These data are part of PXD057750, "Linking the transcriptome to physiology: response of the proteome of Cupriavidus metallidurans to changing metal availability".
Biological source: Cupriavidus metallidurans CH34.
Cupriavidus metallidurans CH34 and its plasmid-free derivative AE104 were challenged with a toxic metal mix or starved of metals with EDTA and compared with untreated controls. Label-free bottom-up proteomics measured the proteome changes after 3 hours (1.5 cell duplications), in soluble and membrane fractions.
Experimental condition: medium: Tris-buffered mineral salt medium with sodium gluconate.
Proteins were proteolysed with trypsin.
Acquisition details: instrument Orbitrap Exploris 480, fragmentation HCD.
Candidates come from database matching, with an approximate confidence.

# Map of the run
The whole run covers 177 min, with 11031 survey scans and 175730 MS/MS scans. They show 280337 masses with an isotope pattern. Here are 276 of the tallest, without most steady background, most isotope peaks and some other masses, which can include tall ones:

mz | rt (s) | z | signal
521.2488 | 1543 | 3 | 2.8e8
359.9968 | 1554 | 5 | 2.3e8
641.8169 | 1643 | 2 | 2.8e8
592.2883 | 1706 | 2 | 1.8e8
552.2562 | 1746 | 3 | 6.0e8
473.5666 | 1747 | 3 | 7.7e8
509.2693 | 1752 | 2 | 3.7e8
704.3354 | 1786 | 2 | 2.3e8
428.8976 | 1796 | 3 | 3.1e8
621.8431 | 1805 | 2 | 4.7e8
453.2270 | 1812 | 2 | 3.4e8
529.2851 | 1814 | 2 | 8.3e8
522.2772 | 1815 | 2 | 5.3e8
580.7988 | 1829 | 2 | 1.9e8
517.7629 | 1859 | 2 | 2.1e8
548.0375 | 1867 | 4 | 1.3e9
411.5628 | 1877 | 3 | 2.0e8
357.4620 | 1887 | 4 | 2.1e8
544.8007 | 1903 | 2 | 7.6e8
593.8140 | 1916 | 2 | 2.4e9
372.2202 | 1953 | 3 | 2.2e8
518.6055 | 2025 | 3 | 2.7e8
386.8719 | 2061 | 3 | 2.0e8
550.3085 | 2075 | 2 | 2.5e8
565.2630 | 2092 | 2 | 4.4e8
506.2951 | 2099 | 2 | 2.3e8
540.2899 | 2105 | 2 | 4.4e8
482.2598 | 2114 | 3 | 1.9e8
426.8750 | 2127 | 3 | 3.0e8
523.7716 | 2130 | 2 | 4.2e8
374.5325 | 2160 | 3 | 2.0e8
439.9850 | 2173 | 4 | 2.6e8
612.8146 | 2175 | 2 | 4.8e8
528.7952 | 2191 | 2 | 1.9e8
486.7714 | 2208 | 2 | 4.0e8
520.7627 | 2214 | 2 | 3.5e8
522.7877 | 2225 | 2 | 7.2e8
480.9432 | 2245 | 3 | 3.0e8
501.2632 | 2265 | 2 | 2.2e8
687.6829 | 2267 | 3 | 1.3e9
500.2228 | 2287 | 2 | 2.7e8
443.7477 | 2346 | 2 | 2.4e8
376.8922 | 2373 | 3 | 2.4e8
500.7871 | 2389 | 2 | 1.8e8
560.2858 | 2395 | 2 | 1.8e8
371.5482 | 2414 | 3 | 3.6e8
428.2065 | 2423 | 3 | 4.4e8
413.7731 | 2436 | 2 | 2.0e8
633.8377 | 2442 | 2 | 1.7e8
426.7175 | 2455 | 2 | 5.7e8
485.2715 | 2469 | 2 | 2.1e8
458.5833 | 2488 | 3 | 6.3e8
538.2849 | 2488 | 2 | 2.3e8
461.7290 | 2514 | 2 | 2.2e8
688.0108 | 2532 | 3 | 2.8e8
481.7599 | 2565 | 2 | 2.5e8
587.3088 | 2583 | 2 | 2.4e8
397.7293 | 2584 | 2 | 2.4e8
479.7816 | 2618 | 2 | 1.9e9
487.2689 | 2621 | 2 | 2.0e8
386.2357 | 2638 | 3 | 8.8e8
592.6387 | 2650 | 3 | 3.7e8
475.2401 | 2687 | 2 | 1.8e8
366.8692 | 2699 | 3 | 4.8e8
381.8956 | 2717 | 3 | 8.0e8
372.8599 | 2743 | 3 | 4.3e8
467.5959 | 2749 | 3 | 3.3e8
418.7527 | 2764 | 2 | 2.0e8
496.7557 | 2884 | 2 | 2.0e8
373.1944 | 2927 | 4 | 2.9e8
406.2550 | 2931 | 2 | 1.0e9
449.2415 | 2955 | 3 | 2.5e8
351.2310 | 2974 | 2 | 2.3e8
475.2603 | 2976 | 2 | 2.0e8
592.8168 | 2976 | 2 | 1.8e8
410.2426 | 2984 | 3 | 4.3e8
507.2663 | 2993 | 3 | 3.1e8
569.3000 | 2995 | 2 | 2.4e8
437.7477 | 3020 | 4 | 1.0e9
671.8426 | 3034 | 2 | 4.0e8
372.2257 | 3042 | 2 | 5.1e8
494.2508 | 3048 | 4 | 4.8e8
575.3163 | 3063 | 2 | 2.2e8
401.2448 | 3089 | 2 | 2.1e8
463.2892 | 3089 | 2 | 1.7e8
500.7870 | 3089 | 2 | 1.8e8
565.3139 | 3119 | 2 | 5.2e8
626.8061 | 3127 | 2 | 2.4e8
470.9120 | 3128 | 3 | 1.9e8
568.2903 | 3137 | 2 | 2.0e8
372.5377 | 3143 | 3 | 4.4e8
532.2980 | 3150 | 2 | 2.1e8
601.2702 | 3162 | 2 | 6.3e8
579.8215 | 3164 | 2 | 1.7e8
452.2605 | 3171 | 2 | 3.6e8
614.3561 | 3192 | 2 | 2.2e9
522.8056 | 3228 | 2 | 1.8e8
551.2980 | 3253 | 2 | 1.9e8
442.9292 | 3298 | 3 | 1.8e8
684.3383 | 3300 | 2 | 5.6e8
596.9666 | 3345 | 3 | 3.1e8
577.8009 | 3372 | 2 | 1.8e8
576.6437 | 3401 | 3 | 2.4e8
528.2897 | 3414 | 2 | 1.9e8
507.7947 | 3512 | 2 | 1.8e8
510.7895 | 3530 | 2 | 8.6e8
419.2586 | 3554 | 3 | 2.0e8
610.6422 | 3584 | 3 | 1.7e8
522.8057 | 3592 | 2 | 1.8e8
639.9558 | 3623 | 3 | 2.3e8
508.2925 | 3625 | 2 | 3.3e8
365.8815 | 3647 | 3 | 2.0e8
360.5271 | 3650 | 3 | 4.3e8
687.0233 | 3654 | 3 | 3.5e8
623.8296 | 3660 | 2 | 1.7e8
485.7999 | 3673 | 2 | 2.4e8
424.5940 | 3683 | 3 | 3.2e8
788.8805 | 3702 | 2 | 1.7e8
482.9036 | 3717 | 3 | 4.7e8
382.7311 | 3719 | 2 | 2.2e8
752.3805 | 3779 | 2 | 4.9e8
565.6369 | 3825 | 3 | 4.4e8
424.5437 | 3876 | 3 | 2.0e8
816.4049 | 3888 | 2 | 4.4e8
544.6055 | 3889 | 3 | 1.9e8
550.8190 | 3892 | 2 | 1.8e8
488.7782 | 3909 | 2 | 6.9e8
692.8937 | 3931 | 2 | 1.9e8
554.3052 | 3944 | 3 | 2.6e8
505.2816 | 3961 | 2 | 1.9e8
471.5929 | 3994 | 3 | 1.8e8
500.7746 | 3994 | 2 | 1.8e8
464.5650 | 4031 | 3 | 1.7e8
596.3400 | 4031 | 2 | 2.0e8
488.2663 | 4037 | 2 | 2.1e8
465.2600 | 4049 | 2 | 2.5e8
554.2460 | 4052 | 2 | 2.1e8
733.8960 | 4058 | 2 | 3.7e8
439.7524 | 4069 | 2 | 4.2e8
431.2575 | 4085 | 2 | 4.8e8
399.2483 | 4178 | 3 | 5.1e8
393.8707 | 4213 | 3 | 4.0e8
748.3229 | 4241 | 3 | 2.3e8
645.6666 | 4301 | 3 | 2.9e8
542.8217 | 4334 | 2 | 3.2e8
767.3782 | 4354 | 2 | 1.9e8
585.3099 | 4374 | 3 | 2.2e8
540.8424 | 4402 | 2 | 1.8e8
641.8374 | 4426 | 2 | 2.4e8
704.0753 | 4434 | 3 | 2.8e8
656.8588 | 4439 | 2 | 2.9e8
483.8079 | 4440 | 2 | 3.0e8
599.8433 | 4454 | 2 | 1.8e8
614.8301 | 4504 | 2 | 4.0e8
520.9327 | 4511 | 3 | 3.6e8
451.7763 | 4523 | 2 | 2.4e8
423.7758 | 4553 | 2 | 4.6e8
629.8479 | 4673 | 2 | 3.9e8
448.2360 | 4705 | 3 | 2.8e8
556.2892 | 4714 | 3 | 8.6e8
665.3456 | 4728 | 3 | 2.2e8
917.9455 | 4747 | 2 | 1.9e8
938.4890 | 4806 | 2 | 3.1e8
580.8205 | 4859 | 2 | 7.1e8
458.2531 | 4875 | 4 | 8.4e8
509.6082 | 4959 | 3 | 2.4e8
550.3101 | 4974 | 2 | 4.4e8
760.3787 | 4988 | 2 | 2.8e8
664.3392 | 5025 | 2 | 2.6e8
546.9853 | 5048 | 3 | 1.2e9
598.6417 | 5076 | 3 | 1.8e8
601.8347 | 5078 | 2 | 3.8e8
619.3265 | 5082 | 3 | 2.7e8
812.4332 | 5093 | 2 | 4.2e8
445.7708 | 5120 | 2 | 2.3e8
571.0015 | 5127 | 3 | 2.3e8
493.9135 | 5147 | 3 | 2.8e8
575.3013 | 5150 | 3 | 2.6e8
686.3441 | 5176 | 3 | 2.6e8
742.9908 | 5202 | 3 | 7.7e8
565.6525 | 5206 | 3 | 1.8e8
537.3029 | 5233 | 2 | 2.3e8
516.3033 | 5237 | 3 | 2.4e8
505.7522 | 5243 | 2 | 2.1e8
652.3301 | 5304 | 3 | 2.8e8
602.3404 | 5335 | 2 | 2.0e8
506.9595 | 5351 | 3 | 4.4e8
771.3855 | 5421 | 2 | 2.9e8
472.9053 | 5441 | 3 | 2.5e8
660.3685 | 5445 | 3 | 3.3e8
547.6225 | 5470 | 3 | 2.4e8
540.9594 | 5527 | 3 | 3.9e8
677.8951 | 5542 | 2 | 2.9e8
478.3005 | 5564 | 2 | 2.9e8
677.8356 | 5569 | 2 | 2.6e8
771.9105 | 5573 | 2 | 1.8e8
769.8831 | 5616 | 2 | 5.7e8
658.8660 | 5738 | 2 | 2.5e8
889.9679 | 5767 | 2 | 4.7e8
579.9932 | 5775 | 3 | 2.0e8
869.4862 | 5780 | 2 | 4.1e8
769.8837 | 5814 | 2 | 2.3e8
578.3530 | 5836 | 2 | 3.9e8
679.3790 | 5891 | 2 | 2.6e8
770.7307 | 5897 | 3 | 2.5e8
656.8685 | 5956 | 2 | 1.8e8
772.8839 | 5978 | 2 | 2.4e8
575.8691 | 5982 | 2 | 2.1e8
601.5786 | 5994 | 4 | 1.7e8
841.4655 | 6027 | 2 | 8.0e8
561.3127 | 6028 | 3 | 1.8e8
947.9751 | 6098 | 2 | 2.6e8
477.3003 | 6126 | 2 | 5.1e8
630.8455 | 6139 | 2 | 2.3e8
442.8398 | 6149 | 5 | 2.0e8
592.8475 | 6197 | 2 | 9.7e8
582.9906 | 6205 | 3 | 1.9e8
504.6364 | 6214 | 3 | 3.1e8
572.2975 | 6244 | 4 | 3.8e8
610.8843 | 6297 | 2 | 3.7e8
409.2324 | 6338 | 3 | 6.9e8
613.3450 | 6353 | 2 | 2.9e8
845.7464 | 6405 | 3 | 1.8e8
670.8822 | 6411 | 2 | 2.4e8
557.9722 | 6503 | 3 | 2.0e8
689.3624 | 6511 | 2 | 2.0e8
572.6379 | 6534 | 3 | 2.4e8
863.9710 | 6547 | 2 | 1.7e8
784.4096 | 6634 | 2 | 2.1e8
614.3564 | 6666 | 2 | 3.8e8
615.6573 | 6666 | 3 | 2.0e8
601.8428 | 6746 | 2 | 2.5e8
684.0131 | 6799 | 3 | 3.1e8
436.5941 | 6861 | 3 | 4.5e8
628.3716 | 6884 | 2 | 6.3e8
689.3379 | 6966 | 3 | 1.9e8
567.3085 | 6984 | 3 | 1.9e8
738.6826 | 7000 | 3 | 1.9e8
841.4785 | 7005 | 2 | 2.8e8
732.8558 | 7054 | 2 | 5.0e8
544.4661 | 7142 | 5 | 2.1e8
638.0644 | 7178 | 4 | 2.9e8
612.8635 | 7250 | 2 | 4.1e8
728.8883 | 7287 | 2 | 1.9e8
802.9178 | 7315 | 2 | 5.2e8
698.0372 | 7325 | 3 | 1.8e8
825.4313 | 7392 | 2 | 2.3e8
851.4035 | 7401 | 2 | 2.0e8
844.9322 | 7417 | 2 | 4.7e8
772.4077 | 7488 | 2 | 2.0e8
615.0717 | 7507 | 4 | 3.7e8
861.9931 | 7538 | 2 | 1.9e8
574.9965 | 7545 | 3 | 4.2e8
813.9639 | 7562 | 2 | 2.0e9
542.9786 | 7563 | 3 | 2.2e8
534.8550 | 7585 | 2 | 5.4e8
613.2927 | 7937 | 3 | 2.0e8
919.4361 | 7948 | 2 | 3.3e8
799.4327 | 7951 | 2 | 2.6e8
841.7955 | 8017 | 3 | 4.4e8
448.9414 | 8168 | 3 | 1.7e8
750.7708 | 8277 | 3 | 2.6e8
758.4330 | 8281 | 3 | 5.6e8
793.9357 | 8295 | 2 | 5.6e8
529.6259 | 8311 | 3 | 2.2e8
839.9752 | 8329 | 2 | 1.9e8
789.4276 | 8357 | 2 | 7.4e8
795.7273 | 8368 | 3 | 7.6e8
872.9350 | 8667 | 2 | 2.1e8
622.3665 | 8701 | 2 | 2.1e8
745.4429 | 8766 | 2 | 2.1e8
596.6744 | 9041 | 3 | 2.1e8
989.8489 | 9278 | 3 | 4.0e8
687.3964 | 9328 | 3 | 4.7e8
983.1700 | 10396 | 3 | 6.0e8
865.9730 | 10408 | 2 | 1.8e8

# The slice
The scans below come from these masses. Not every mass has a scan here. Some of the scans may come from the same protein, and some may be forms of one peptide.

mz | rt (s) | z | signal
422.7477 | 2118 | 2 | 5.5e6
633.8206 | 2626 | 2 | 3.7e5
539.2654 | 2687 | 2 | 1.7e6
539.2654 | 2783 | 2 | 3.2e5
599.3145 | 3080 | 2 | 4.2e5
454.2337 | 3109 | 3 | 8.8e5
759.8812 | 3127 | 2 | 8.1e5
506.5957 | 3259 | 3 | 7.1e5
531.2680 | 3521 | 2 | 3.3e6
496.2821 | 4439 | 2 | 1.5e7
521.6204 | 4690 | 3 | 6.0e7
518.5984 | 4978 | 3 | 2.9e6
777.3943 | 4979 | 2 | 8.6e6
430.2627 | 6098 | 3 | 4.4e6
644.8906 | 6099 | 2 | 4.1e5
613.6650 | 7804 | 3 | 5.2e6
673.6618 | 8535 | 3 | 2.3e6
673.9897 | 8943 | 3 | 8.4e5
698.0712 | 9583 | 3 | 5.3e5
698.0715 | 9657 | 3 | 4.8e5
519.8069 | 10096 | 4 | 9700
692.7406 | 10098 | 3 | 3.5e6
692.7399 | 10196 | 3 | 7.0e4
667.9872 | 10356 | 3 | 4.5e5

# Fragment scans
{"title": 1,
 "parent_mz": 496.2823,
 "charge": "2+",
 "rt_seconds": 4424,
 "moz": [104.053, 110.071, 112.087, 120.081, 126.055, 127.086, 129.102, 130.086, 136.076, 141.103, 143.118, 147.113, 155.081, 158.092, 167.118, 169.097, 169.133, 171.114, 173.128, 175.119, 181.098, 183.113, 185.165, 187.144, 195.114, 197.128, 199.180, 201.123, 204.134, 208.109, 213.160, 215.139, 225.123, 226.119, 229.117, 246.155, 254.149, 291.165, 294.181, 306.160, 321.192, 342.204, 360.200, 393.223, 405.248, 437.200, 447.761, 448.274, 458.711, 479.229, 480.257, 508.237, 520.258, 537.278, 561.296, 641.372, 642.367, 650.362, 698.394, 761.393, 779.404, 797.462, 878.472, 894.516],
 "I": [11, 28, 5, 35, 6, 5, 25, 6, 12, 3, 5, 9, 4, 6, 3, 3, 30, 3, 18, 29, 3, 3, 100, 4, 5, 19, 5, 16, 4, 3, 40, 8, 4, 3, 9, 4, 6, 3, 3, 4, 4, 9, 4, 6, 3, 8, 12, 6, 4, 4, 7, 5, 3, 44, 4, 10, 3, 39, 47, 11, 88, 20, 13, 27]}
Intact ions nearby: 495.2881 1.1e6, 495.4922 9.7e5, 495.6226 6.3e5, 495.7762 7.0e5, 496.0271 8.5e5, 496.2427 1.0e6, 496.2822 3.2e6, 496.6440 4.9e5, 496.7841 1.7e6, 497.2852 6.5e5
Ions assigned:
  175.119 y1 +R
  246.155 y2 +A
  393.223 y3 +F
  480.257 y4 +S
  537.278 y5 +G
  650.362 y6 +L
  779.404 y7 +E
  878.472 y8 +V
  213.160 b2 +LV
  342.204 b3 +E
  158.092 y1-NH3
  761.393 y7-H2O
  185.165 a2
  143.118 LG-CO internal
  171.114 LG internal
  201.123 VE-CO internal
  229.117 VE internal
  112.087 immonium R-NH3
  120.081 immonium F
Top candidate: LVELGSFAR
Reliability: very strong
Source protein: Transcriptional regulator, LysR family (Rmet_3570, Q1LHD4)

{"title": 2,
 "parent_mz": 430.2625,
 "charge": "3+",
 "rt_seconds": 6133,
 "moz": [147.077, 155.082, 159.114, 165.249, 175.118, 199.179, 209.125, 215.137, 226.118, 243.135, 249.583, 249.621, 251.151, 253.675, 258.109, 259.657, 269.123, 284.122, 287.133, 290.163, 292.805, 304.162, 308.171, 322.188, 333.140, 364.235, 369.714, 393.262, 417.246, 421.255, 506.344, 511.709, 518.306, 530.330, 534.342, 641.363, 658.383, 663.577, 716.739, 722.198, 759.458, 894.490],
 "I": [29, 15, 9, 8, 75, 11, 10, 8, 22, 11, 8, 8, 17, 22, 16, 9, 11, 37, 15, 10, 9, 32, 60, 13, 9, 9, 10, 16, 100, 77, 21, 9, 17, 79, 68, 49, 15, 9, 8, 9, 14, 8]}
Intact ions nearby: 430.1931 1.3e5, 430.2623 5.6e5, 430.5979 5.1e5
Ions assigned:
  175.118 y1 +R
  304.162 y2 +E
  417.246 y3 +L
  209.125 y3²⁺
  530.330 y4 +I
  658.383 y5 +Q
  308.171 b3 +GLH
  421.255 b4 +L
  534.342 b5 +L
  759.458 b7 +PQ
  287.133 y2-NH3
  641.363 y5-NH3
  369.714 y6-NH3²⁺
  290.163 b3-H2O
  393.262 a4
  506.344 a5
  215.137 LE-CO internal
  226.118 PQ internal
  243.135 LE internal
  251.151 LH internal
  364.235 LHL internal
Top candidate: GLHLLPQILER
Reliability: very strong
Source protein: Transcriptional regulator, LysR family (Rmet_3570, Q1LHD4)

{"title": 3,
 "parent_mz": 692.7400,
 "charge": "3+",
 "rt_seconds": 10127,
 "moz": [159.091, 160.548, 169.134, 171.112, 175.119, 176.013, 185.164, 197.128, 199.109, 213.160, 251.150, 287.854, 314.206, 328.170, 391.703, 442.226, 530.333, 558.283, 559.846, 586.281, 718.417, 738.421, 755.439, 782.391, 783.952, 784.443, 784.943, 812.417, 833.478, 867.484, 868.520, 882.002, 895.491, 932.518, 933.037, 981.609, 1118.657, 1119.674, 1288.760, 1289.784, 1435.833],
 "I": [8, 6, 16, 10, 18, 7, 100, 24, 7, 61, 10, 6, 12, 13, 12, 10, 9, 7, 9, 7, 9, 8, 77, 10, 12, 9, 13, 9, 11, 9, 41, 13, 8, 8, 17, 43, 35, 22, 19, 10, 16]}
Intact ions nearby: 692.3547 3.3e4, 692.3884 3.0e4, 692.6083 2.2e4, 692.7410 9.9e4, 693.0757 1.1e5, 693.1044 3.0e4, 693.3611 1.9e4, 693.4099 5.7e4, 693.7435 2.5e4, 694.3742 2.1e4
Ions assigned:
  175.119 y1 +R
  530.333 y4 +ILE
  755.439 y6 +PQ
  868.520 y7 +L
  981.609 y8 +L
  1118.657 y9 +H
  559.846 y9²⁺
  1288.760 y11 +GL
  1435.833 y12 +F
  718.417 y12²⁺
  783.952 y13²⁺ +M
  833.478 y14²⁺ +V
  882.002 y15²⁺ +P
  932.518 y16²⁺ +T
  213.160 b2 +LV
  314.206 b3 +T
  738.421 y6-NH3
  185.164 a2
  169.134 PV-CO internal
  171.112 GL internal
  197.128 PV internal
  199.109 TP internal
  251.150 LH internal
  328.170 PVM internal
Top candidate: LVTPVMFGLHLLPQILER
Reliability: very strong
Source protein: Transcriptional regulator, LysR family (Rmet_3570, Q1LHD4)

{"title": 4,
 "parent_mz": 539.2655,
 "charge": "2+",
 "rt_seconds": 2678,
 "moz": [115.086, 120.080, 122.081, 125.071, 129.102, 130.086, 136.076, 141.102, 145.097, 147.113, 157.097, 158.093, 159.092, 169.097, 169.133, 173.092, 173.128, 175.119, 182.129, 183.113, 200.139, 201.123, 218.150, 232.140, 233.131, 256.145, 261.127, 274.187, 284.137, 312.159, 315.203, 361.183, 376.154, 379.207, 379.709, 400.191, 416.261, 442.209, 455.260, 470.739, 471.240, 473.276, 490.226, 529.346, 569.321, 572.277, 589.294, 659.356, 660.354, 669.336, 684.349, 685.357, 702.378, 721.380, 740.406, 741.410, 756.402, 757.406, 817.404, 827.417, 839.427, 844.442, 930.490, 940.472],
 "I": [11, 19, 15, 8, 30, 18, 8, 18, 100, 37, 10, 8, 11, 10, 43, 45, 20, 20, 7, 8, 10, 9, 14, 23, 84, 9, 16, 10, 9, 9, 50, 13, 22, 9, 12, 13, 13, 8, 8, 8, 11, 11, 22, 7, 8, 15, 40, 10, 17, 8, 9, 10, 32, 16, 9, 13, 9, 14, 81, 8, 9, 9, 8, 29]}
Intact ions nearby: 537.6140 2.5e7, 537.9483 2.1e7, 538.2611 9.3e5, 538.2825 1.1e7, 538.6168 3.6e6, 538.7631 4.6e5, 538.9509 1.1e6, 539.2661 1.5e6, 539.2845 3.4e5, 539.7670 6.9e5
Ions assigned:
  175.119 y1 +R
  232.140 y2 +G
  361.183 y3 +E
  490.226 y4 +E
  589.294 y5 +V
  702.378 y6 +I
  817.404 y7 +D
  930.490 y8 +I
  261.127 b2 +M[+15.9949]I
  376.154 b3 +D
  158.093 y1-NH3
  685.357 y6-NH3
  233.131 a2
Top candidate: M[+15.9949]IDIVEEGR
Reliability: very strong
Source protein: Transcriptional regulator, LysR family (Rmet_3570, Q1LHD4)

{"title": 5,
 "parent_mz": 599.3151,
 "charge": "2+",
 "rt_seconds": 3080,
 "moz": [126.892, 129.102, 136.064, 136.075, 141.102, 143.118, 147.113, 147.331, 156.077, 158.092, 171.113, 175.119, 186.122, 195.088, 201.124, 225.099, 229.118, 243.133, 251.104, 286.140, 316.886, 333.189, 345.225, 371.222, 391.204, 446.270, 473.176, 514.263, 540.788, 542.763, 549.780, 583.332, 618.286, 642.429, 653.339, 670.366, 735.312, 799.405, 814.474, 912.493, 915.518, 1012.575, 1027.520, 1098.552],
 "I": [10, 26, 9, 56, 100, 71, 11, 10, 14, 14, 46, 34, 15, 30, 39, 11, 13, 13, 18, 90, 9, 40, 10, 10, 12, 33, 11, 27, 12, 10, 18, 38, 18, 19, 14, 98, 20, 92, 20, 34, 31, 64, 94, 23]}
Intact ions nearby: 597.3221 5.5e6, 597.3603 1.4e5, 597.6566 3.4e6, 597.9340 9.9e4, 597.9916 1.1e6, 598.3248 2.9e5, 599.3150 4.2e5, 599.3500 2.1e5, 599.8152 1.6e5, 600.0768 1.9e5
Ions assigned:
  175.119 y1 +R
  333.189 y3 +GT
  446.270 y4 +L
  583.332 y5 +H
  670.366 y6 +S
  799.405 y7 +E
  912.493 y8 +L
  1027.520 y9 +D
  514.263 y9²⁺
  1098.552 y10 +A
  549.780 y10²⁺
  171.113 b2 +VA
  286.140 b3 +D
  158.092 y1-NH3
  653.339 y6-NH3
  391.204 y7-H2O²⁺
  143.118 a2
  201.124 DL-CO internal
  225.099 SH internal
  229.118 DL internal
  243.133 LE internal
Top candidate: VADLESHLGTR
Reliability: very strong
Source protein: Transcriptional regulator, LysR family (Rmet_3570, Q1LHD4)

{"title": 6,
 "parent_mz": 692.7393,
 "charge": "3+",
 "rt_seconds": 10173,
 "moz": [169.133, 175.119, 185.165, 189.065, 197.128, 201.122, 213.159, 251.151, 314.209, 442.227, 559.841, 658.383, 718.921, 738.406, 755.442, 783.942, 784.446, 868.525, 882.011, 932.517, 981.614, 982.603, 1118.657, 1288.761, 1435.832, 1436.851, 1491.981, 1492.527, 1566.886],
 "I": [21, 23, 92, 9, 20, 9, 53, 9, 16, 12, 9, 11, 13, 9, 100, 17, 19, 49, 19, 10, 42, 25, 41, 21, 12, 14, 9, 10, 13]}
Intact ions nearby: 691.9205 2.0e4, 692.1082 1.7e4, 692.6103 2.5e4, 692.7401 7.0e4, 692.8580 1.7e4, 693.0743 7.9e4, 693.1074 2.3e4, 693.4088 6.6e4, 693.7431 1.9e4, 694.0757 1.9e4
The same precursor as scan 3. Recurring here: that scan's y8, y9, y9²⁺, y11, y12, y13²⁺, y15²⁺ and y16²⁺.
Ions assigned:
  175.119 y1 +R
  658.383 y5
  755.442 y6 +P
  868.525 y7 +L
  981.614 y8 +L
  1118.657 y9 +H
  559.841 y9²⁺
  1288.761 y11 +GL
  1435.832 y12 +F
  1566.886 y13 +M
  783.942 y13²⁺
  882.011 y15²⁺ +PV
  932.517 y16²⁺ +T
  213.159 b2 +LV
  314.209 b3 +T
  738.406 y6-NH3
  185.165 a2
  169.133 PV-CO internal
  197.128 PV internal
  201.122 VT internal
  251.151 LH internal
  784.446 y13²⁺ isotope
Top candidate: LVTPVMFGLHLLPQILER
Reliability: very strong
Source protein: Transcriptional regulator, LysR family (Rmet_3570, Q1LHD4)

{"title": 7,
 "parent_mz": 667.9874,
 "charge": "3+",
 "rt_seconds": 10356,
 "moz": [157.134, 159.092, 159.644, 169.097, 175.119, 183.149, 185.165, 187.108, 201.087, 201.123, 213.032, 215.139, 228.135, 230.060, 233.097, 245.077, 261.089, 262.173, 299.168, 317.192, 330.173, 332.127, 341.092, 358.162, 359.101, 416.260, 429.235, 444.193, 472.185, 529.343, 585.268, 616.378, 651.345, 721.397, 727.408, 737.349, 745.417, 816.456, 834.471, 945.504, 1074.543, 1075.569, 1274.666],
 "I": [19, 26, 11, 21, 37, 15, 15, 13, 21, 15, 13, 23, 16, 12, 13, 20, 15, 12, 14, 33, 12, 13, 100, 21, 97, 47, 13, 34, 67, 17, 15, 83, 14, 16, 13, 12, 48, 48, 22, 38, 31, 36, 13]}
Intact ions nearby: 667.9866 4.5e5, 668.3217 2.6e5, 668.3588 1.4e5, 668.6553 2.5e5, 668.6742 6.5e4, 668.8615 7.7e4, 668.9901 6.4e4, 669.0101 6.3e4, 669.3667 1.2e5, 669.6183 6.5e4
Ions assigned:
  175.119 y1 +R
  317.192 y3 +AA
  416.260 y4 +V
  529.343 y5 +I
  616.378 y6 +S
  745.417 y7 +E
  816.456 y8 +A
  945.504 y9 +E
  1074.543 y10 +E
  359.101 b3 +C[+57.0215]SQ[-17.0265]
  472.185 b4 +I
  585.268 b5 +L
  727.408 y7-H2O
  230.060 b2-H2O
  341.092 b3-H2O
  444.193 a4
  201.087 EA internal
  201.123 SI internal
  245.077 ED internal
  358.162 LED internal
  429.235 ESIV internal
Top candidate: C[+57.0215]SQ[-17.0265]ILEDVEEAESIVAAR
Reliability: moderate
Source protein: Transcriptional regulator, LysR family (Rmet_3570, Q1LHD4), if the peptide is right

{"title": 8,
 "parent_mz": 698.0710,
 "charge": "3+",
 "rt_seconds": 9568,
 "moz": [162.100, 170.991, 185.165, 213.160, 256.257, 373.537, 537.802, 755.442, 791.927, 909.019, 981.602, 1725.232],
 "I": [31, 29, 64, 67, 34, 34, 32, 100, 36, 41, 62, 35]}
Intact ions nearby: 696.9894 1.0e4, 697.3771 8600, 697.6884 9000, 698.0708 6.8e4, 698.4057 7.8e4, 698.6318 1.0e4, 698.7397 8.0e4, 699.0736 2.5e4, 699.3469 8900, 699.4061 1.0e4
Relative to scan 3, this peptide measures about 15.99 Da heavier. Shared peaks include scan 3's b2, y6 and y8.
Ions assigned:
  755.442 y6
  981.602 y8 +LL
  791.927 y13²⁺
  213.160 b2 +LV
  185.165 a2
Top candidate: LVTPVM[+15.9949]FGLHLLPQILER
Reliability: weak
Source protein: Transcriptional regulator, LysR family (Rmet_3570, Q1LHD4), if the peptide is right

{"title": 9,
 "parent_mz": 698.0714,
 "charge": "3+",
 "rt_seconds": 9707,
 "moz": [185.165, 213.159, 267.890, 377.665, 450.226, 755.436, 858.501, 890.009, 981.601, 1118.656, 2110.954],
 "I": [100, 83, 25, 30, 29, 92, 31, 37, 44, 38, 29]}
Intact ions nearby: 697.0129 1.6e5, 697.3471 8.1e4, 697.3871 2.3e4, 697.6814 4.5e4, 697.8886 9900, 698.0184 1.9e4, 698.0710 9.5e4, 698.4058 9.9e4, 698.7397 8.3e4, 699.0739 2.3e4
Compared with scan 3, the neutral mass is about 15.99 Da heavier. Shared peaks include scan 3's b2, y6, y8 and y9. Shifted by that mass, divided by the ion's charge: scan 3's y15²⁺ to 890.009.
Ions assigned:
  755.436 y6
  981.601 y8 +LL
  1118.656 y9 +H
  890.009 y15²⁺
  213.159 b2 +LV
  185.165 a2
Top candidate: LVTPVM[+15.9949]FGLHLLPQILER
Reliability: strong
Source protein: Transcriptional regulator, LysR family (Rmet_3570, Q1LHD4)

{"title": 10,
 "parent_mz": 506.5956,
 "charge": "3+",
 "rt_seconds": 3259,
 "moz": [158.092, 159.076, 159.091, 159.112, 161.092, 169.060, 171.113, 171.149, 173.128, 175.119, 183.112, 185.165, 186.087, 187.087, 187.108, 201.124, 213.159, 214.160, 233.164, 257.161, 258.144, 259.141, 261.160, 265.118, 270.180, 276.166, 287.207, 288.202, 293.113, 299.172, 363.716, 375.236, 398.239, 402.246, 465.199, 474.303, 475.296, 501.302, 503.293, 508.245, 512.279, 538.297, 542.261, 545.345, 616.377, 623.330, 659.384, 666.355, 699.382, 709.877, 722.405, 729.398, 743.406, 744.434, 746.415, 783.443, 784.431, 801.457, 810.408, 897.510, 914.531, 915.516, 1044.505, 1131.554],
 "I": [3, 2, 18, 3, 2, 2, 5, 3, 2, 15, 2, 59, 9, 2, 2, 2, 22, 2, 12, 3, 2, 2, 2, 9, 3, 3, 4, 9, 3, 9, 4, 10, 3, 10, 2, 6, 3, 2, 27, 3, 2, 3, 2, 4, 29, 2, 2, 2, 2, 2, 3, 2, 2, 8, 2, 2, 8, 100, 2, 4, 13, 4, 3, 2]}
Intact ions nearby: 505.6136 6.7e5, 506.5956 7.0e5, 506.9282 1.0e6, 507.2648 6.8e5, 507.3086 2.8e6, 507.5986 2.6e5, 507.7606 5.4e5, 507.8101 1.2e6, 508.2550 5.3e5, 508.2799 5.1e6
Ions assigned:
  175.119 y1 +R
  276.166 y2 +T
  375.236 y3 +V
  474.303 y4 +V
  545.345 y5 +A
  659.384 y6 +N
  746.415 y7 +S
  512.279 b5
  158.092 y1-NH3
  259.141 y2-NH3
Top candidate: AAQQLEMSNAVVTR
Reliability: strong
Source protein: Transcriptional regulator, LysR family (Rmet_3570, Q1LHD4)
Further peaks fit a co-eluting peptide: VLGQLTGAVR, 2+, precursor 507.31. Ions: b2 213.159, b3 270.180, b4 398.239, y4 402.246, y5 503.293, y6 616.377, y7 744.434, y8 801.457

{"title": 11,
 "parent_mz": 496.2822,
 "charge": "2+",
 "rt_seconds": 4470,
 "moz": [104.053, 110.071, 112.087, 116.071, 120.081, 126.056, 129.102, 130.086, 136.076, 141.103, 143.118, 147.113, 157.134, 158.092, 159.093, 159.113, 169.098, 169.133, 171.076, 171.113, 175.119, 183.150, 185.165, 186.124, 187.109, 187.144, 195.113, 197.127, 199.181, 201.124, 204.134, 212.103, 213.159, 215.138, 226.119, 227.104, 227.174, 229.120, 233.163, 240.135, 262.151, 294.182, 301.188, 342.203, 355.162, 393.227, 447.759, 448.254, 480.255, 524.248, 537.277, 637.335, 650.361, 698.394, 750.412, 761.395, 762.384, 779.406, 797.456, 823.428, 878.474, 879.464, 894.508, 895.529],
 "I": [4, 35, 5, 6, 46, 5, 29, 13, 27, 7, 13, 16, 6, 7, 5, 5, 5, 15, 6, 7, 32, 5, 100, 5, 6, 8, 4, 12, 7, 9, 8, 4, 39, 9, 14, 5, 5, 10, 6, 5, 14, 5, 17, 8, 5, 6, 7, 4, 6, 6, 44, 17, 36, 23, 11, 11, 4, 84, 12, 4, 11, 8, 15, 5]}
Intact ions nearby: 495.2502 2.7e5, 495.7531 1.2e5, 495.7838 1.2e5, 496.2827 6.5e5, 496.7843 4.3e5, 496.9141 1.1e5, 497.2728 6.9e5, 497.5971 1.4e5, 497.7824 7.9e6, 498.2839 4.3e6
Same precursor as scan 1. The peaks in common include scan 1's b3, y1, y3, y4, y5, y6, y7 and y8.
Ions assigned:
  175.119 y1 +R
  393.227 y3 +FA
  480.255 y4 +S
  537.277 y5 +G
  650.361 y6 +L
  779.406 y7 +E
  878.474 y8 +V
  213.159 b2 +LV
  342.203 b3 +E
  158.092 y1-NH3
  761.395 y7-H2O
  762.384 y7-NH3
  185.165 a2
  143.118 LG-CO internal
  171.113 LG internal
  112.087 immonium R-NH3
  120.081 immonium F
Top candidate: LVELGSFAR
Reliability: very strong
Source protein: Transcriptional regulator, LysR family (Rmet_3570, Q1LHD4)

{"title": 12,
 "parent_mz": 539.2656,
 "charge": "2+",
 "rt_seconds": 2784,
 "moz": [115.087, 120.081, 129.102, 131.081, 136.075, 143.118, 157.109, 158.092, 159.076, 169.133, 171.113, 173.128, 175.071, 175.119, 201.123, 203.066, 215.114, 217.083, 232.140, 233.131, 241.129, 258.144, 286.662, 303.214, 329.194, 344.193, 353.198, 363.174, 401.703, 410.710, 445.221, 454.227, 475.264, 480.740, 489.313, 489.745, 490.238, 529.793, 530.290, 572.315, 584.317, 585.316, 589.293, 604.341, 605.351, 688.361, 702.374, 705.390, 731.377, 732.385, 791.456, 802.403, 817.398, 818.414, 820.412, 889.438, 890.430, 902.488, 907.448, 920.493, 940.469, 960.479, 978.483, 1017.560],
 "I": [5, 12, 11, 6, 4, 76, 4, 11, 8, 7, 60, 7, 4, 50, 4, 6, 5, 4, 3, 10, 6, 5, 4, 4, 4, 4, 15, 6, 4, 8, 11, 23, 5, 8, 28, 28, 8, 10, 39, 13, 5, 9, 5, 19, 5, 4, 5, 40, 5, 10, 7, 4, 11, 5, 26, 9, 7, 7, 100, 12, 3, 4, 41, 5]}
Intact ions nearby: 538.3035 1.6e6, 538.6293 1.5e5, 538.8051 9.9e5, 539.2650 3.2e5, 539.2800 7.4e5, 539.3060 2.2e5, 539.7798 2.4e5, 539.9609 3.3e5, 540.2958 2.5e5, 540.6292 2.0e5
Same precursor as scan 4, but 2 min later. The peaks in common include that scan's y1, y2, y5, y6 and y7.
Ions assigned:
  175.119 y1 +R
  232.140 y2 +G
  589.293 y5 +VEE
  702.374 y6 +I
  817.398 y7 +D
  157.109 y1-H2O
  158.092 y1-NH3
  215.114 y2-NH3
  233.131 a2
Top candidate: M[+15.9949]IDIVEEGR
Reliability: strong
Source protein: Transcriptional regulator, LysR family (Rmet_3570, Q1LHD4)

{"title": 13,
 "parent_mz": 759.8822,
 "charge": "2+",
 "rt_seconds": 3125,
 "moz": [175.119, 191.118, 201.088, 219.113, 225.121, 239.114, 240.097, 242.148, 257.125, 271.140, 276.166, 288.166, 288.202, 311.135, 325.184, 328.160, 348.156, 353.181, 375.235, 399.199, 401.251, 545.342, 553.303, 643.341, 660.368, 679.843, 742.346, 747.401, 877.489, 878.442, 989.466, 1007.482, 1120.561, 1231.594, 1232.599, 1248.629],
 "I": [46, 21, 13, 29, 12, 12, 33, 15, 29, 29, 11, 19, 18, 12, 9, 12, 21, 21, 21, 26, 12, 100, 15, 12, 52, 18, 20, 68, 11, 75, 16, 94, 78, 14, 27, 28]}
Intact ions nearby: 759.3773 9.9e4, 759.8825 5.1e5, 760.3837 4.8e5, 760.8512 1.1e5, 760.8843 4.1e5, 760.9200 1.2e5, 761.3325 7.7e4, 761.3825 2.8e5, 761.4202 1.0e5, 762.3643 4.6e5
Against scan 10, this peptide measures about 0.98 Da heavier. Shared peaks include scan 10's y1, y2, y3 and y5. Moved by the same mass: that scan's y6 to 660.368, y7 to 747.401.
Ions assigned:
  175.119 y1 +R
  276.166 y2 +T
  375.235 y3 +V
  545.342 y5 +AV
  660.368 y6 +N[+0.9840]
  747.401 y7 +S
  878.442 y8 +M
  1007.482 y9 +E
  1120.561 y10 +L
  1248.629 y11 +Q
  271.140 b3 +AAQ
  399.199 b4 +Q
  643.341 y6-NH3
  989.466 y9-H2O
  1231.594 y11-NH3
  679.843 y12-H2O²⁺
  242.148 QL internal
  257.125 QQ internal
  328.160 AQQ internal
Top candidate: AAQQLEMSN[+0.9840]AVVTR
Reliability: very strong
Source protein: Transcriptional regulator, LysR family (Rmet_3570, Q1LHD4)

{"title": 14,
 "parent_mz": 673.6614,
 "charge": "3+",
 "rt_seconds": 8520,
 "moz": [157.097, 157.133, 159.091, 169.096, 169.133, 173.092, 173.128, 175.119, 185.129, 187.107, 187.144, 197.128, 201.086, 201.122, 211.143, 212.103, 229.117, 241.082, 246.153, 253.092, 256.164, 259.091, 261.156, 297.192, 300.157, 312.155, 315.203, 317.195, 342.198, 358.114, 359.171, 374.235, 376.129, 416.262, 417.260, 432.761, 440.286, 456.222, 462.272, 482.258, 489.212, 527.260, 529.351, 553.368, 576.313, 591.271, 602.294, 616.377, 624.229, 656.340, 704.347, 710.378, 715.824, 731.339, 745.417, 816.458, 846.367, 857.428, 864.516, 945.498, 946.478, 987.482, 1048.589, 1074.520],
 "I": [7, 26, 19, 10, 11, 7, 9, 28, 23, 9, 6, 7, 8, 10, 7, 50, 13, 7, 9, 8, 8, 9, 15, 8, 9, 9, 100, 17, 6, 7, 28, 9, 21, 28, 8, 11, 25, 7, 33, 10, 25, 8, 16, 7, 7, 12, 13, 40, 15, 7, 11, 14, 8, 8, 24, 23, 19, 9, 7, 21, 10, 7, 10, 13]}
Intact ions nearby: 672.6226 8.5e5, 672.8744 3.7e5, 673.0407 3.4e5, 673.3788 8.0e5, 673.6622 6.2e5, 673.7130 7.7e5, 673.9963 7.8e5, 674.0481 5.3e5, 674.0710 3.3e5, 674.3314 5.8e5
Ions assigned:
  175.119 y1 +R
  246.153 y2 +A
  317.195 y3 +A
  416.262 y4 +V
  529.351 y5 +I
  616.377 y6 +S
  745.417 y7 +E
  816.458 y8 +A
  945.498 y9 +E
  376.129 b3 +C[+57.0215]SQ
  489.212 b4 +I
  602.294 b5 +L
  731.339 b6 +E
  846.367 b7 +D
  358.114 b3-H2O
Top candidate: C[+57.0215]SQILEDVEEAESIVAAR
Reliability: very strong
Source protein: Transcriptional regulator, LysR family (Rmet_3570, Q1LHD4)

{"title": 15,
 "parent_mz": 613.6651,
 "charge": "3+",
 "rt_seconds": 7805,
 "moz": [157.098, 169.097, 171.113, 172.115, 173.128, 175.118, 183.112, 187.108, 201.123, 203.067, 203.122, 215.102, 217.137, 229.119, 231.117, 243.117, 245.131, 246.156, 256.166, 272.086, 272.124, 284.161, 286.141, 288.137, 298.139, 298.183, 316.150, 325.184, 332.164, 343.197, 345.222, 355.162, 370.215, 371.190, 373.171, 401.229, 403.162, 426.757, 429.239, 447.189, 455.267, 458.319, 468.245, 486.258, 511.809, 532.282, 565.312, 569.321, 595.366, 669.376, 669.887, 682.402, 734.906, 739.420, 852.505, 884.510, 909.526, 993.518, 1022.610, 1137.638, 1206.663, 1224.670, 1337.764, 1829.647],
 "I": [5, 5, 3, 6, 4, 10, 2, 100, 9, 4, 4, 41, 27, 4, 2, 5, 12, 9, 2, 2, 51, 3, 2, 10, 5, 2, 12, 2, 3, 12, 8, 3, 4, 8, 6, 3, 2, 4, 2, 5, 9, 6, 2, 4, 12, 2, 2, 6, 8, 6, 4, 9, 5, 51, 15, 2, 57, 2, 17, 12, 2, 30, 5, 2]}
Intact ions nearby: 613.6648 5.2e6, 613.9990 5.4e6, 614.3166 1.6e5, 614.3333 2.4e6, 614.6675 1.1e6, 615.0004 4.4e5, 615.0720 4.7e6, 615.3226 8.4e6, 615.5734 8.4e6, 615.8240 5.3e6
Ions assigned:
  175.118 y1 +R
  246.156 y2 +A
  345.222 y3 +V
  595.366 y5 +HL
  682.402 y6 +S
  739.420 y7 +G
  370.215 y7²⁺
  852.505 y8 +L
  426.757 y8²⁺
  909.526 y9 +G
  455.267 y9²⁺
  1022.610 y10 +L
  511.809 y10²⁺
  1137.638 y11 +D
  569.321 y11²⁺
  1224.670 y12 +S
  1337.764 y13 +L
  669.376 y13²⁺
  734.906 y14²⁺ +M
  215.102 b2 +DV
  272.124 b3 +G
  371.190 b4 +V
  1206.663 y12-H2O
  187.108 a2
  343.197 a4
  157.098 VG internal
  171.113 LG internal
  173.128 LS-CO internal
  183.112 LS-H2O internal
  201.123 LS internal
  203.067 SD internal
  203.122 VM-CO internal
  217.137 ML-CO internal
  229.119 DL internal
  231.117 VM internal
  245.131 ML internal
  256.166 VGV internal
  286.141 DLG internal
  288.137 GVM internal
  298.139 LSD-H2O internal
  316.150 LSD internal
  332.164 MLS internal
  373.171 SDLG internal
  447.189 MLSD internal
Top candidate: DVGVMLSDLGLGSHLVAR
Reliability: very strong
Source protein: Transcriptional regulator, LysR family (Rmet_3570, Q1LHD4)

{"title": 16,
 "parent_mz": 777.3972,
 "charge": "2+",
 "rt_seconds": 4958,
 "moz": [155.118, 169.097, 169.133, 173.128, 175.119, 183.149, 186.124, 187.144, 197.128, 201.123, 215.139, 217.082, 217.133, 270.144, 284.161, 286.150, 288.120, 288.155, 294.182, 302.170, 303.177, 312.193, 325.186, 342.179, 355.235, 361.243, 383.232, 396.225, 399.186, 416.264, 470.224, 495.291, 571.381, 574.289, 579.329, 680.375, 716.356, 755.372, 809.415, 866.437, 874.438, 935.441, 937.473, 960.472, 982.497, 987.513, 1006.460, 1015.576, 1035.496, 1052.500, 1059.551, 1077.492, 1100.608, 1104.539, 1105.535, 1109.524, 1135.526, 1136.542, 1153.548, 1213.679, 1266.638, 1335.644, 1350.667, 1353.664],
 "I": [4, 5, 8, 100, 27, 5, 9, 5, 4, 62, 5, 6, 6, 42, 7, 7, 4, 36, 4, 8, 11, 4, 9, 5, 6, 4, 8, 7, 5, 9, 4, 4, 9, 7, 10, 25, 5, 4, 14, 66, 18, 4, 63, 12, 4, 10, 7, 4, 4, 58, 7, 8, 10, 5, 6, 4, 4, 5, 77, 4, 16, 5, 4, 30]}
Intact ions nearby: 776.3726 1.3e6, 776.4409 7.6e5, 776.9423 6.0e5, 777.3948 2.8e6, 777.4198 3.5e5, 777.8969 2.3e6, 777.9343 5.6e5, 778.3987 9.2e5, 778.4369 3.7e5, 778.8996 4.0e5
Ions assigned:
  175.119 y1 +R
  303.177 y2 +Q
  416.264 y3 +L
  579.329 y4 +Y
  680.375 y5 +T
  809.415 y6 +E
  866.437 y7 +G
  937.473 y8 +A
  1052.500 y9 +D
  1153.548 y10 +T
  1266.638 y11 +L
  1353.664 y12 +S
  201.123 b2 +SL
  288.155 b3 +S
  286.150 y2-NH3
  1335.644 y12-H2O
  270.144 b3-H2O
  383.232 b4-H2O
  173.128 a2
  187.144 LT-CO internal
  197.128 LT-H2O internal
  215.139 LT internal
  217.082 TD internal
  284.161 SLT-H2O internal
  288.120 TDA internal
  302.170 SLT internal
Top candidate: SLSLTDAGETYLQR
Reliability: very strong
Source protein: Transcriptional regulator, LysR family (Rmet_3570, Q1LHD4)

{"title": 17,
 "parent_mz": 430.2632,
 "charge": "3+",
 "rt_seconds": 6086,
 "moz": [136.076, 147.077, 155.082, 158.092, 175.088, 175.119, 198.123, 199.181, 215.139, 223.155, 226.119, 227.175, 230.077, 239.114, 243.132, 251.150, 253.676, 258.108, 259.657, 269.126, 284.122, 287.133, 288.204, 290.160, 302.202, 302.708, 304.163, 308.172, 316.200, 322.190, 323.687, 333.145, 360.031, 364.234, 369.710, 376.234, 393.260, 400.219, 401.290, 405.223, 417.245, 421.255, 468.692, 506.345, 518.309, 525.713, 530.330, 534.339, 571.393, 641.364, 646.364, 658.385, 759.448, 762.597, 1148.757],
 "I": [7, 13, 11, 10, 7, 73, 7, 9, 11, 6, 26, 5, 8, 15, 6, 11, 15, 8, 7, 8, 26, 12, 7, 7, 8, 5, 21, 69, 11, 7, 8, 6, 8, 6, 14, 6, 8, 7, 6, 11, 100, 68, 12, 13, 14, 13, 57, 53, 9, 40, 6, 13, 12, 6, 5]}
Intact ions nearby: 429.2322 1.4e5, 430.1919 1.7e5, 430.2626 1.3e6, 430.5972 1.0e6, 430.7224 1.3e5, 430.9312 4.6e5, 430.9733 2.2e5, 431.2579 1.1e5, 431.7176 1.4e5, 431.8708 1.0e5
Same precursor as scan 2. The peaks in common include that scan's b4, b5, b7, y1, y2, y3, y4 and y5.
Ions assigned:
  175.119 y1 +R
  304.163 y2 +E
  417.245 y3 +L
  530.330 y4 +I
  658.385 y5 +Q
  308.172 b3 +GLH
  421.255 b4 +L
  534.339 b5 +L
  316.200 b6²⁺ +P
  759.448 b7 +Q
  158.092 y1-NH3
  287.133 y2-NH3
  400.219 y3-NH3
  641.364 y5-NH3
  369.710 y6-NH3²⁺
  290.160 b3-H2O
  393.260 a4
  506.345 a5
  198.123 PQ-CO internal
  199.181 LL-CO internal
  215.139 LE-CO internal
  223.155 LH-CO internal
  226.119 PQ internal
  227.175 LL internal
  243.132 LE internal
  251.150 LH internal
  364.234 LHL internal
Top candidate: GLHLLPQILER
Reliability: very strong
Source protein: Transcriptional regulator, LysR family (Rmet_3570, Q1LHD4)

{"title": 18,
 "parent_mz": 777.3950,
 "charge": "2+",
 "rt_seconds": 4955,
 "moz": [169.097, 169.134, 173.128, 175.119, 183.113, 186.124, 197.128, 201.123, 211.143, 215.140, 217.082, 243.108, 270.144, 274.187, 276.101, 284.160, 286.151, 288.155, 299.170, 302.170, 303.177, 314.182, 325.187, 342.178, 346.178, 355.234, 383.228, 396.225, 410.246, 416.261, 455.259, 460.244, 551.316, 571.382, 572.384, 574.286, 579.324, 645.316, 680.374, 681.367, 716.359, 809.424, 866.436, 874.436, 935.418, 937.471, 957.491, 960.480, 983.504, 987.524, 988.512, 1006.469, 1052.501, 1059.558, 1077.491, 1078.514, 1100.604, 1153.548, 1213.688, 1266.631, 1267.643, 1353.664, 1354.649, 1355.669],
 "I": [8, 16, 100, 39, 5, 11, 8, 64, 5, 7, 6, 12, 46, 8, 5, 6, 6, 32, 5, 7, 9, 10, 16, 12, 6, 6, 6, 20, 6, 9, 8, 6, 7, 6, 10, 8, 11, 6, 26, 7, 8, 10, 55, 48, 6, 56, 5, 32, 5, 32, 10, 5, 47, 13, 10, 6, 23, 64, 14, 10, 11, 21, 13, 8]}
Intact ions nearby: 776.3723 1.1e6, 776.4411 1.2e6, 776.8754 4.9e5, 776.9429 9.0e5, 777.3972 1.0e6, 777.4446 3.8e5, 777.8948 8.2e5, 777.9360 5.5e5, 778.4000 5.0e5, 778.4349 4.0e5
The same precursor as scan 16 and at about the same time. Recurring here: scan 16's y4, y5, y7, y8, y9, y10, y11 and y12.
Ions assigned:
  175.119 y1 +R
  303.177 y2 +Q
  416.261 y3 +L
  579.324 y4 +Y
  680.374 y5 +T
  866.436 y7 +GE
  937.471 y8 +A
  1052.501 y9 +D
  1153.548 y10 +T
  1266.631 y11 +L
  1353.664 y12 +S
  201.123 b2 +SL
  288.155 b3 +S
  286.151 y2-NH3
  183.113 b2-H2O
  270.144 b3-H2O
  383.228 b4-H2O
  173.128 a2
  197.128 LT-H2O internal
  215.140 LT internal
  217.082 TD internal
  284.160 SLT-H2O internal
  302.170 SLT internal
  1267.643 y11 isotope
Top candidate: SLSLTDAGETYLQR
Reliability: very strong
Source protein: Transcriptional regulator, LysR family (Rmet_3570, Q1LHD4)

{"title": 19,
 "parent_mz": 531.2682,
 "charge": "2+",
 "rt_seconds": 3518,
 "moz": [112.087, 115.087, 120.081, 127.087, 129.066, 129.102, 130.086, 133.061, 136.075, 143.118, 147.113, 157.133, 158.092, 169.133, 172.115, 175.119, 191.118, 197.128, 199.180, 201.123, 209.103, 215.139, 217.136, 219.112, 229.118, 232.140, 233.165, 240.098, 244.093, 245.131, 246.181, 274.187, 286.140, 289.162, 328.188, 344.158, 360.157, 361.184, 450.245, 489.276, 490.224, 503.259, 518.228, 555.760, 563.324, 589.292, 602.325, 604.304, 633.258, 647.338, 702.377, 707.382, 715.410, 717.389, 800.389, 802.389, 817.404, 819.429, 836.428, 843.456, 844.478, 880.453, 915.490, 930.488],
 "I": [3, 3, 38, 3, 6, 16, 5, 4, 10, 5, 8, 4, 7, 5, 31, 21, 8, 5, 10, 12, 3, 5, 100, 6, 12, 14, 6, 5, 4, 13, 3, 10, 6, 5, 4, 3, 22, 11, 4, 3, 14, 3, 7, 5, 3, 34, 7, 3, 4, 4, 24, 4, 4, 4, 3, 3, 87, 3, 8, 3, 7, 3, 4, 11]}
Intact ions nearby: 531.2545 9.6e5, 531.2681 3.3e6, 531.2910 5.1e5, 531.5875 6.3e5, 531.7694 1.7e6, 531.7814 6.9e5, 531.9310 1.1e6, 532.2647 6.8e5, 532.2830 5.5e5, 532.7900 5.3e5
Relative to scan 4, the neutral mass is about 15.99 Da lighter. The peaks in common include scan 4's y1, y2, y3, y4, y5, y6, y7 and y8. Moved by the same mass: scan 4's b2 to 245.131, b3 to 360.157.
Ions assigned:
  175.119 y1 +R
  232.140 y2 +G
  361.184 y3 +E
  490.224 y4 +E
  589.292 y5 +V
  702.377 y6 +I
  817.404 y7 +D
  930.488 y8 +I
  245.131 b2 +MI
  360.157 b3 +D
  158.092 y1-NH3
  344.158 y3-NH3
  217.136 a2
  201.123 ID-CO internal
  229.118 ID internal
  328.188 DIV internal
  112.087 immonium R-NH3
Top candidate: MIDIVEEGR
Reliability: very strong
Source protein: Transcriptional regulator, LysR family (Rmet_3570, Q1LHD4)

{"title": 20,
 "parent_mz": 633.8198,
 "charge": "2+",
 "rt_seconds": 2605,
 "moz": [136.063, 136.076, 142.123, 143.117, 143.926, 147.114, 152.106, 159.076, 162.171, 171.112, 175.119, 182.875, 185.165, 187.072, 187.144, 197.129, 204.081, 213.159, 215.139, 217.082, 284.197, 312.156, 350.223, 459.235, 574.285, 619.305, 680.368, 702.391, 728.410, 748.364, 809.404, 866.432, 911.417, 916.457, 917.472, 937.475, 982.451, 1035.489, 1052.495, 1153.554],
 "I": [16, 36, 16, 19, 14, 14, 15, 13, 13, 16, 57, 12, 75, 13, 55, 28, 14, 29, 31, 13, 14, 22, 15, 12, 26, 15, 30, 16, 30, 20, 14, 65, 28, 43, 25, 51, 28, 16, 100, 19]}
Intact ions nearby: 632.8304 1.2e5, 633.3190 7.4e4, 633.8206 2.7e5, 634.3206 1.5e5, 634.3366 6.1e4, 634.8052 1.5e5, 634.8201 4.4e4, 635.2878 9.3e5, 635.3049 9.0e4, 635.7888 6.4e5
Against scan 18, this peptide measures about 287.15 Da lighter. Recurring here: that scan's y1, y5, y7, y8, y9 and y10.
Ions assigned:
  175.119 y1 +R
  680.368 y5
  809.404 y6 +E
  866.432 y7 +G
  937.475 y8 +A
  1052.495 y9 +D
  1153.554 y10 +T
  215.139 b2 +LT
  1035.489 y9-NH3
  197.129 b2-H2O
  312.156 b3-H2O
  187.144 a2
  159.076 DA-CO internal
  187.072 DA internal
  217.082 TD internal
  136.076 immonium Y
Top candidate: LTDAGETYLQR
Reliability: very strong
Source protein: Transcriptional regulator, LysR family (Rmet_3570, Q1LHD4)

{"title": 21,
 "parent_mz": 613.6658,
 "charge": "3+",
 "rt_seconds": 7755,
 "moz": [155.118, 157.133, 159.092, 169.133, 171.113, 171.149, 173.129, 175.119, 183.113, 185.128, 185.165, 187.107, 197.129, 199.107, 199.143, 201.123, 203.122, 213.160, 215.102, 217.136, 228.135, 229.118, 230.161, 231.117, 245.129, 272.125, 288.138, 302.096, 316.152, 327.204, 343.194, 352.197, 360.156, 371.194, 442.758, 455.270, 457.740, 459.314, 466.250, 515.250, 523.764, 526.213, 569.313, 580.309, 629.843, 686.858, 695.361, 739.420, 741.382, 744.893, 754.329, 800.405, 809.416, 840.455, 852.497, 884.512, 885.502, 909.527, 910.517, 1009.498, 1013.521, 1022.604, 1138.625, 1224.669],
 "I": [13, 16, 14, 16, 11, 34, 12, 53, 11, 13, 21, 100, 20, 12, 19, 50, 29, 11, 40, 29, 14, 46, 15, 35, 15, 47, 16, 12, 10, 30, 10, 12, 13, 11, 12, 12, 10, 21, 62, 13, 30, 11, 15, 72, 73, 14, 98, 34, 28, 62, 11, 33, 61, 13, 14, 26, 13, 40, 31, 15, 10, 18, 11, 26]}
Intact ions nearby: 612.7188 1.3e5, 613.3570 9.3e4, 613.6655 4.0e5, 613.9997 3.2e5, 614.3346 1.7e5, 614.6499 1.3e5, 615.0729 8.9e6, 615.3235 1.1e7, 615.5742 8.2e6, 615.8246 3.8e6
Same precursor as scan 15. Recurring here: that scan's b4, y1, y7, y8, y9, y9²⁺, y10 and y12.
Ions assigned:
  175.119 y1 +R
  739.420 y7
  852.497 y8 +L
  909.527 y9 +G
  455.270 y9²⁺
  1022.604 y10 +L
  1224.669 y12 +SD
  215.102 b2 +DV
  272.125 b3 +G
  371.194 b4 +V
  187.107 a2
  228.135 GLG internal
  288.138 GVM internal
  316.152 LSD internal
Top candidate: DVGVMLSDLGLGSHLVAR
Reliability: very strong
Source protein: Transcriptional regulator, LysR family (Rmet_3570, Q1LHD4)

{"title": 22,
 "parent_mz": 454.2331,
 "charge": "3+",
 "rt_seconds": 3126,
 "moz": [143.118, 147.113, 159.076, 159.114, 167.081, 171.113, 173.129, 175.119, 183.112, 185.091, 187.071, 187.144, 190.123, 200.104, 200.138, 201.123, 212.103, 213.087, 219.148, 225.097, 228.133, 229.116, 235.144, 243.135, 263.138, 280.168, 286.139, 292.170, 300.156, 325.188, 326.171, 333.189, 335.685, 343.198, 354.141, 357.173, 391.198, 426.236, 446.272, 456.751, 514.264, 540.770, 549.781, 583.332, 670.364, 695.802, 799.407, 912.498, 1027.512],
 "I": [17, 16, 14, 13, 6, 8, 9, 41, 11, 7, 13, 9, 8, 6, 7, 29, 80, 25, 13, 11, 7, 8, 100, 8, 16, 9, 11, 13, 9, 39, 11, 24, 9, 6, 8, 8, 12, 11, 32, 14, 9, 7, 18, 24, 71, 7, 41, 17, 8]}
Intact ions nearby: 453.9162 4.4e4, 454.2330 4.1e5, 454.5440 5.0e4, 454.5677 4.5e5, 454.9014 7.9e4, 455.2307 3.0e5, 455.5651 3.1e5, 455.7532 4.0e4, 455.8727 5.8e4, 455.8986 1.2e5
Against scan 5, the neutral mass is about 163.06 Da heavier. The peaks in common include that scan's y4, y5, y6, y7, y8, y9, y9²⁺ and y10²⁺.
Ions assigned:
  175.119 y1 +R
  333.189 y3 +GT
  446.272 y4 +L
  583.332 y5 +H
  292.170 y5²⁺
  670.364 y6 +S
  335.685 y6²⁺
  799.407 y7 +E
  912.498 y8 +L
  456.751 y8²⁺
  1027.512 y9 +D
  514.264 y9²⁺
  549.781 y10²⁺ +A
  263.138 b2 +YV
  391.198 y7-H2O²⁺
  540.770 y10-H2O²⁺
  235.144 a2
  143.118 VA-CO internal
  159.076 GT internal
  171.113 VA internal
  187.071 AD internal
  225.097 SH internal
  243.135 LE internal
  286.139 VAD internal
  300.156 ADL internal
  354.141 ESH internal
Top candidate: YVADLESHLGTR
Reliability: very strong
Source protein: Transcriptional regulator, LysR family (Rmet_3570, Q1LHD4)

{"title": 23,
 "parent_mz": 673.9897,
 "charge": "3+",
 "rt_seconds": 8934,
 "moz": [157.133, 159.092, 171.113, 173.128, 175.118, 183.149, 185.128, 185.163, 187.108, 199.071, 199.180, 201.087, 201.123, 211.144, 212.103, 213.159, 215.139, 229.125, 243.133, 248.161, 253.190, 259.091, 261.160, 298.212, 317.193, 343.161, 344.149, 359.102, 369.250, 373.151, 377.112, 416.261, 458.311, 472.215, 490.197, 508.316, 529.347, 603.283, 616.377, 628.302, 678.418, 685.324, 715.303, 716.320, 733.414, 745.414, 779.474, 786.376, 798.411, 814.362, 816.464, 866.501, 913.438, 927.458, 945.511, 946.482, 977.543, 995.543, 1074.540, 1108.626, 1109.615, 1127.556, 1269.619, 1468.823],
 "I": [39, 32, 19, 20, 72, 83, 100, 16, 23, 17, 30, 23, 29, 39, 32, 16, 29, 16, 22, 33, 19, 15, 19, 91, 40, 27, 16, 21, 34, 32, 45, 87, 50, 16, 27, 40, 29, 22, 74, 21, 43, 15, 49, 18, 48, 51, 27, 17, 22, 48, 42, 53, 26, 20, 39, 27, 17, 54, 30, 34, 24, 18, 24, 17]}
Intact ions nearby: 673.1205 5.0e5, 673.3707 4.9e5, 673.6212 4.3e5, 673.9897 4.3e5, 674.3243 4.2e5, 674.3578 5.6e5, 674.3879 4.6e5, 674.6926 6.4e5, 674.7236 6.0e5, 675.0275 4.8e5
Against scan 14, the neutral mass is about 0.98 Da heavier. The peaks in common include that scan's y1, y3, y4, y5, y6, y7, y8 and y9. Shifted by that mass: that scan's b3 to 377.112, b4 to 490.197, b5 to 603.283.
Ions assigned:
  175.118 y1 +R
  317.193 y3 +AA
  416.261 y4 +V
  529.347 y5 +I
  616.377 y6 +S
  745.414 y7 +E
  816.464 y8 +A
  945.511 y9 +E
  1074.540 y10 +E
  377.112 b3 +C[+57.0215]SQ[+0.9840]
  490.197 b4 +I
  603.283 b5 +L
  359.102 b3-H2O
  715.303 b6-NH3
Top candidate: C[+57.0215]SQ[+0.9840]ILEDVEEAESIVAAR
Reliability: very strong
Source protein: Transcriptional regulator, LysR family (Rmet_3570, Q1LHD4)

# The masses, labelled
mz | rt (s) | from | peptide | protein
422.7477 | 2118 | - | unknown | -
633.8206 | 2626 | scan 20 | LTDAGETYLQR | Transcriptional regulator, LysR family (Q1LHD4)
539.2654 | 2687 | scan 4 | M[+15.9949]IDIVEEGR | Transcriptional regulator, LysR family (Q1LHD4)
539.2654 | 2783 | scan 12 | M[+15.9949]IDIVEEGR | Transcriptional regulator, LysR family (Q1LHD4)
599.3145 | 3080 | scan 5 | VADLESHLGTR | Transcriptional regulator, LysR family (Q1LHD4)
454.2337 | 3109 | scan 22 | YVADLESHLGTR | Transcriptional regulator, LysR family (Q1LHD4)
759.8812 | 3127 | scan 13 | AAQQLEMSN[+0.9840]AVVTR | Transcriptional regulator, LysR family (Q1LHD4)
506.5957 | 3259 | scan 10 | AAQQLEMSNAVVTR | Transcriptional regulator, LysR family (Q1LHD4)
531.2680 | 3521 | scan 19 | MIDIVEEGR | Transcriptional regulator, LysR family (Q1LHD4)
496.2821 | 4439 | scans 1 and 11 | LVELGSFAR | Transcriptional regulator, LysR family (Q1LHD4)
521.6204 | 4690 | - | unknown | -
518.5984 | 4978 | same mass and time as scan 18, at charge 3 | SLSLTDAGETYLQR | Transcriptional regulator, LysR family (Q1LHD4)
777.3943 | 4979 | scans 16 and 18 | SLSLTDAGETYLQR | Transcriptional regulator, LysR family (Q1LHD4)
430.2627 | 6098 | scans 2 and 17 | GLHLLPQILER | Transcriptional regulator, LysR family (Q1LHD4)
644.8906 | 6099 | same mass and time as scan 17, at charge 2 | GLHLLPQILER | Transcriptional regulator, LysR family (Q1LHD4)
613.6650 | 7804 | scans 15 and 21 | DVGVMLSDLGLGSHLVAR | Transcriptional regulator, LysR family (Q1LHD4)
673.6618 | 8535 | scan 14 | C[+57.0215]SQILEDVEEAESIVAAR | Transcriptional regulator, LysR family (Q1LHD4)
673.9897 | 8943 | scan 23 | C[+57.0215]SQ[+0.9840]ILEDVEEAESIVAAR | Transcriptional regulator, LysR family (Q1LHD4)
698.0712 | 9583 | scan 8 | LVTPVM[+15.9949]FGLHLLPQILER (uncertain) | Transcriptional regulator, LysR family (Q1LHD4), if the peptide is right
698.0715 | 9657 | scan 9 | LVTPVM[+15.9949]FGLHLLPQILER | Transcriptional regulator, LysR family (Q1LHD4)
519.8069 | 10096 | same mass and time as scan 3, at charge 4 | LVTPVMFGLHLLPQILER | Transcriptional regulator, LysR family (Q1LHD4)
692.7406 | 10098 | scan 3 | LVTPVMFGLHLLPQILER | Transcriptional regulator, LysR family (Q1LHD4)
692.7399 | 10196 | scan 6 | LVTPVMFGLHLLPQILER | Transcriptional regulator, LysR family (Q1LHD4)
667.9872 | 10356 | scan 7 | C[+57.0215]SQ[-17.0265]ILEDVEEAESIVAAR (uncertain) | Transcriptional regulator, LysR family (Q1LHD4), if the peptide is right

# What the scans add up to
- Scans 1, 2, 3, 4, 5, 6, 9, 10, 11, 12, 13, 14, 15, 16, 17, 18, 19, 20, 21, 22 and 23: 11 peptides of Transcriptional regulator, LysR family (Rmet_3570, Q1LHD4). These scans cover residues 13-47, 55-86, 96-113 and 131-157 of its 310 residues. Scans 7 and 8 may belong here too.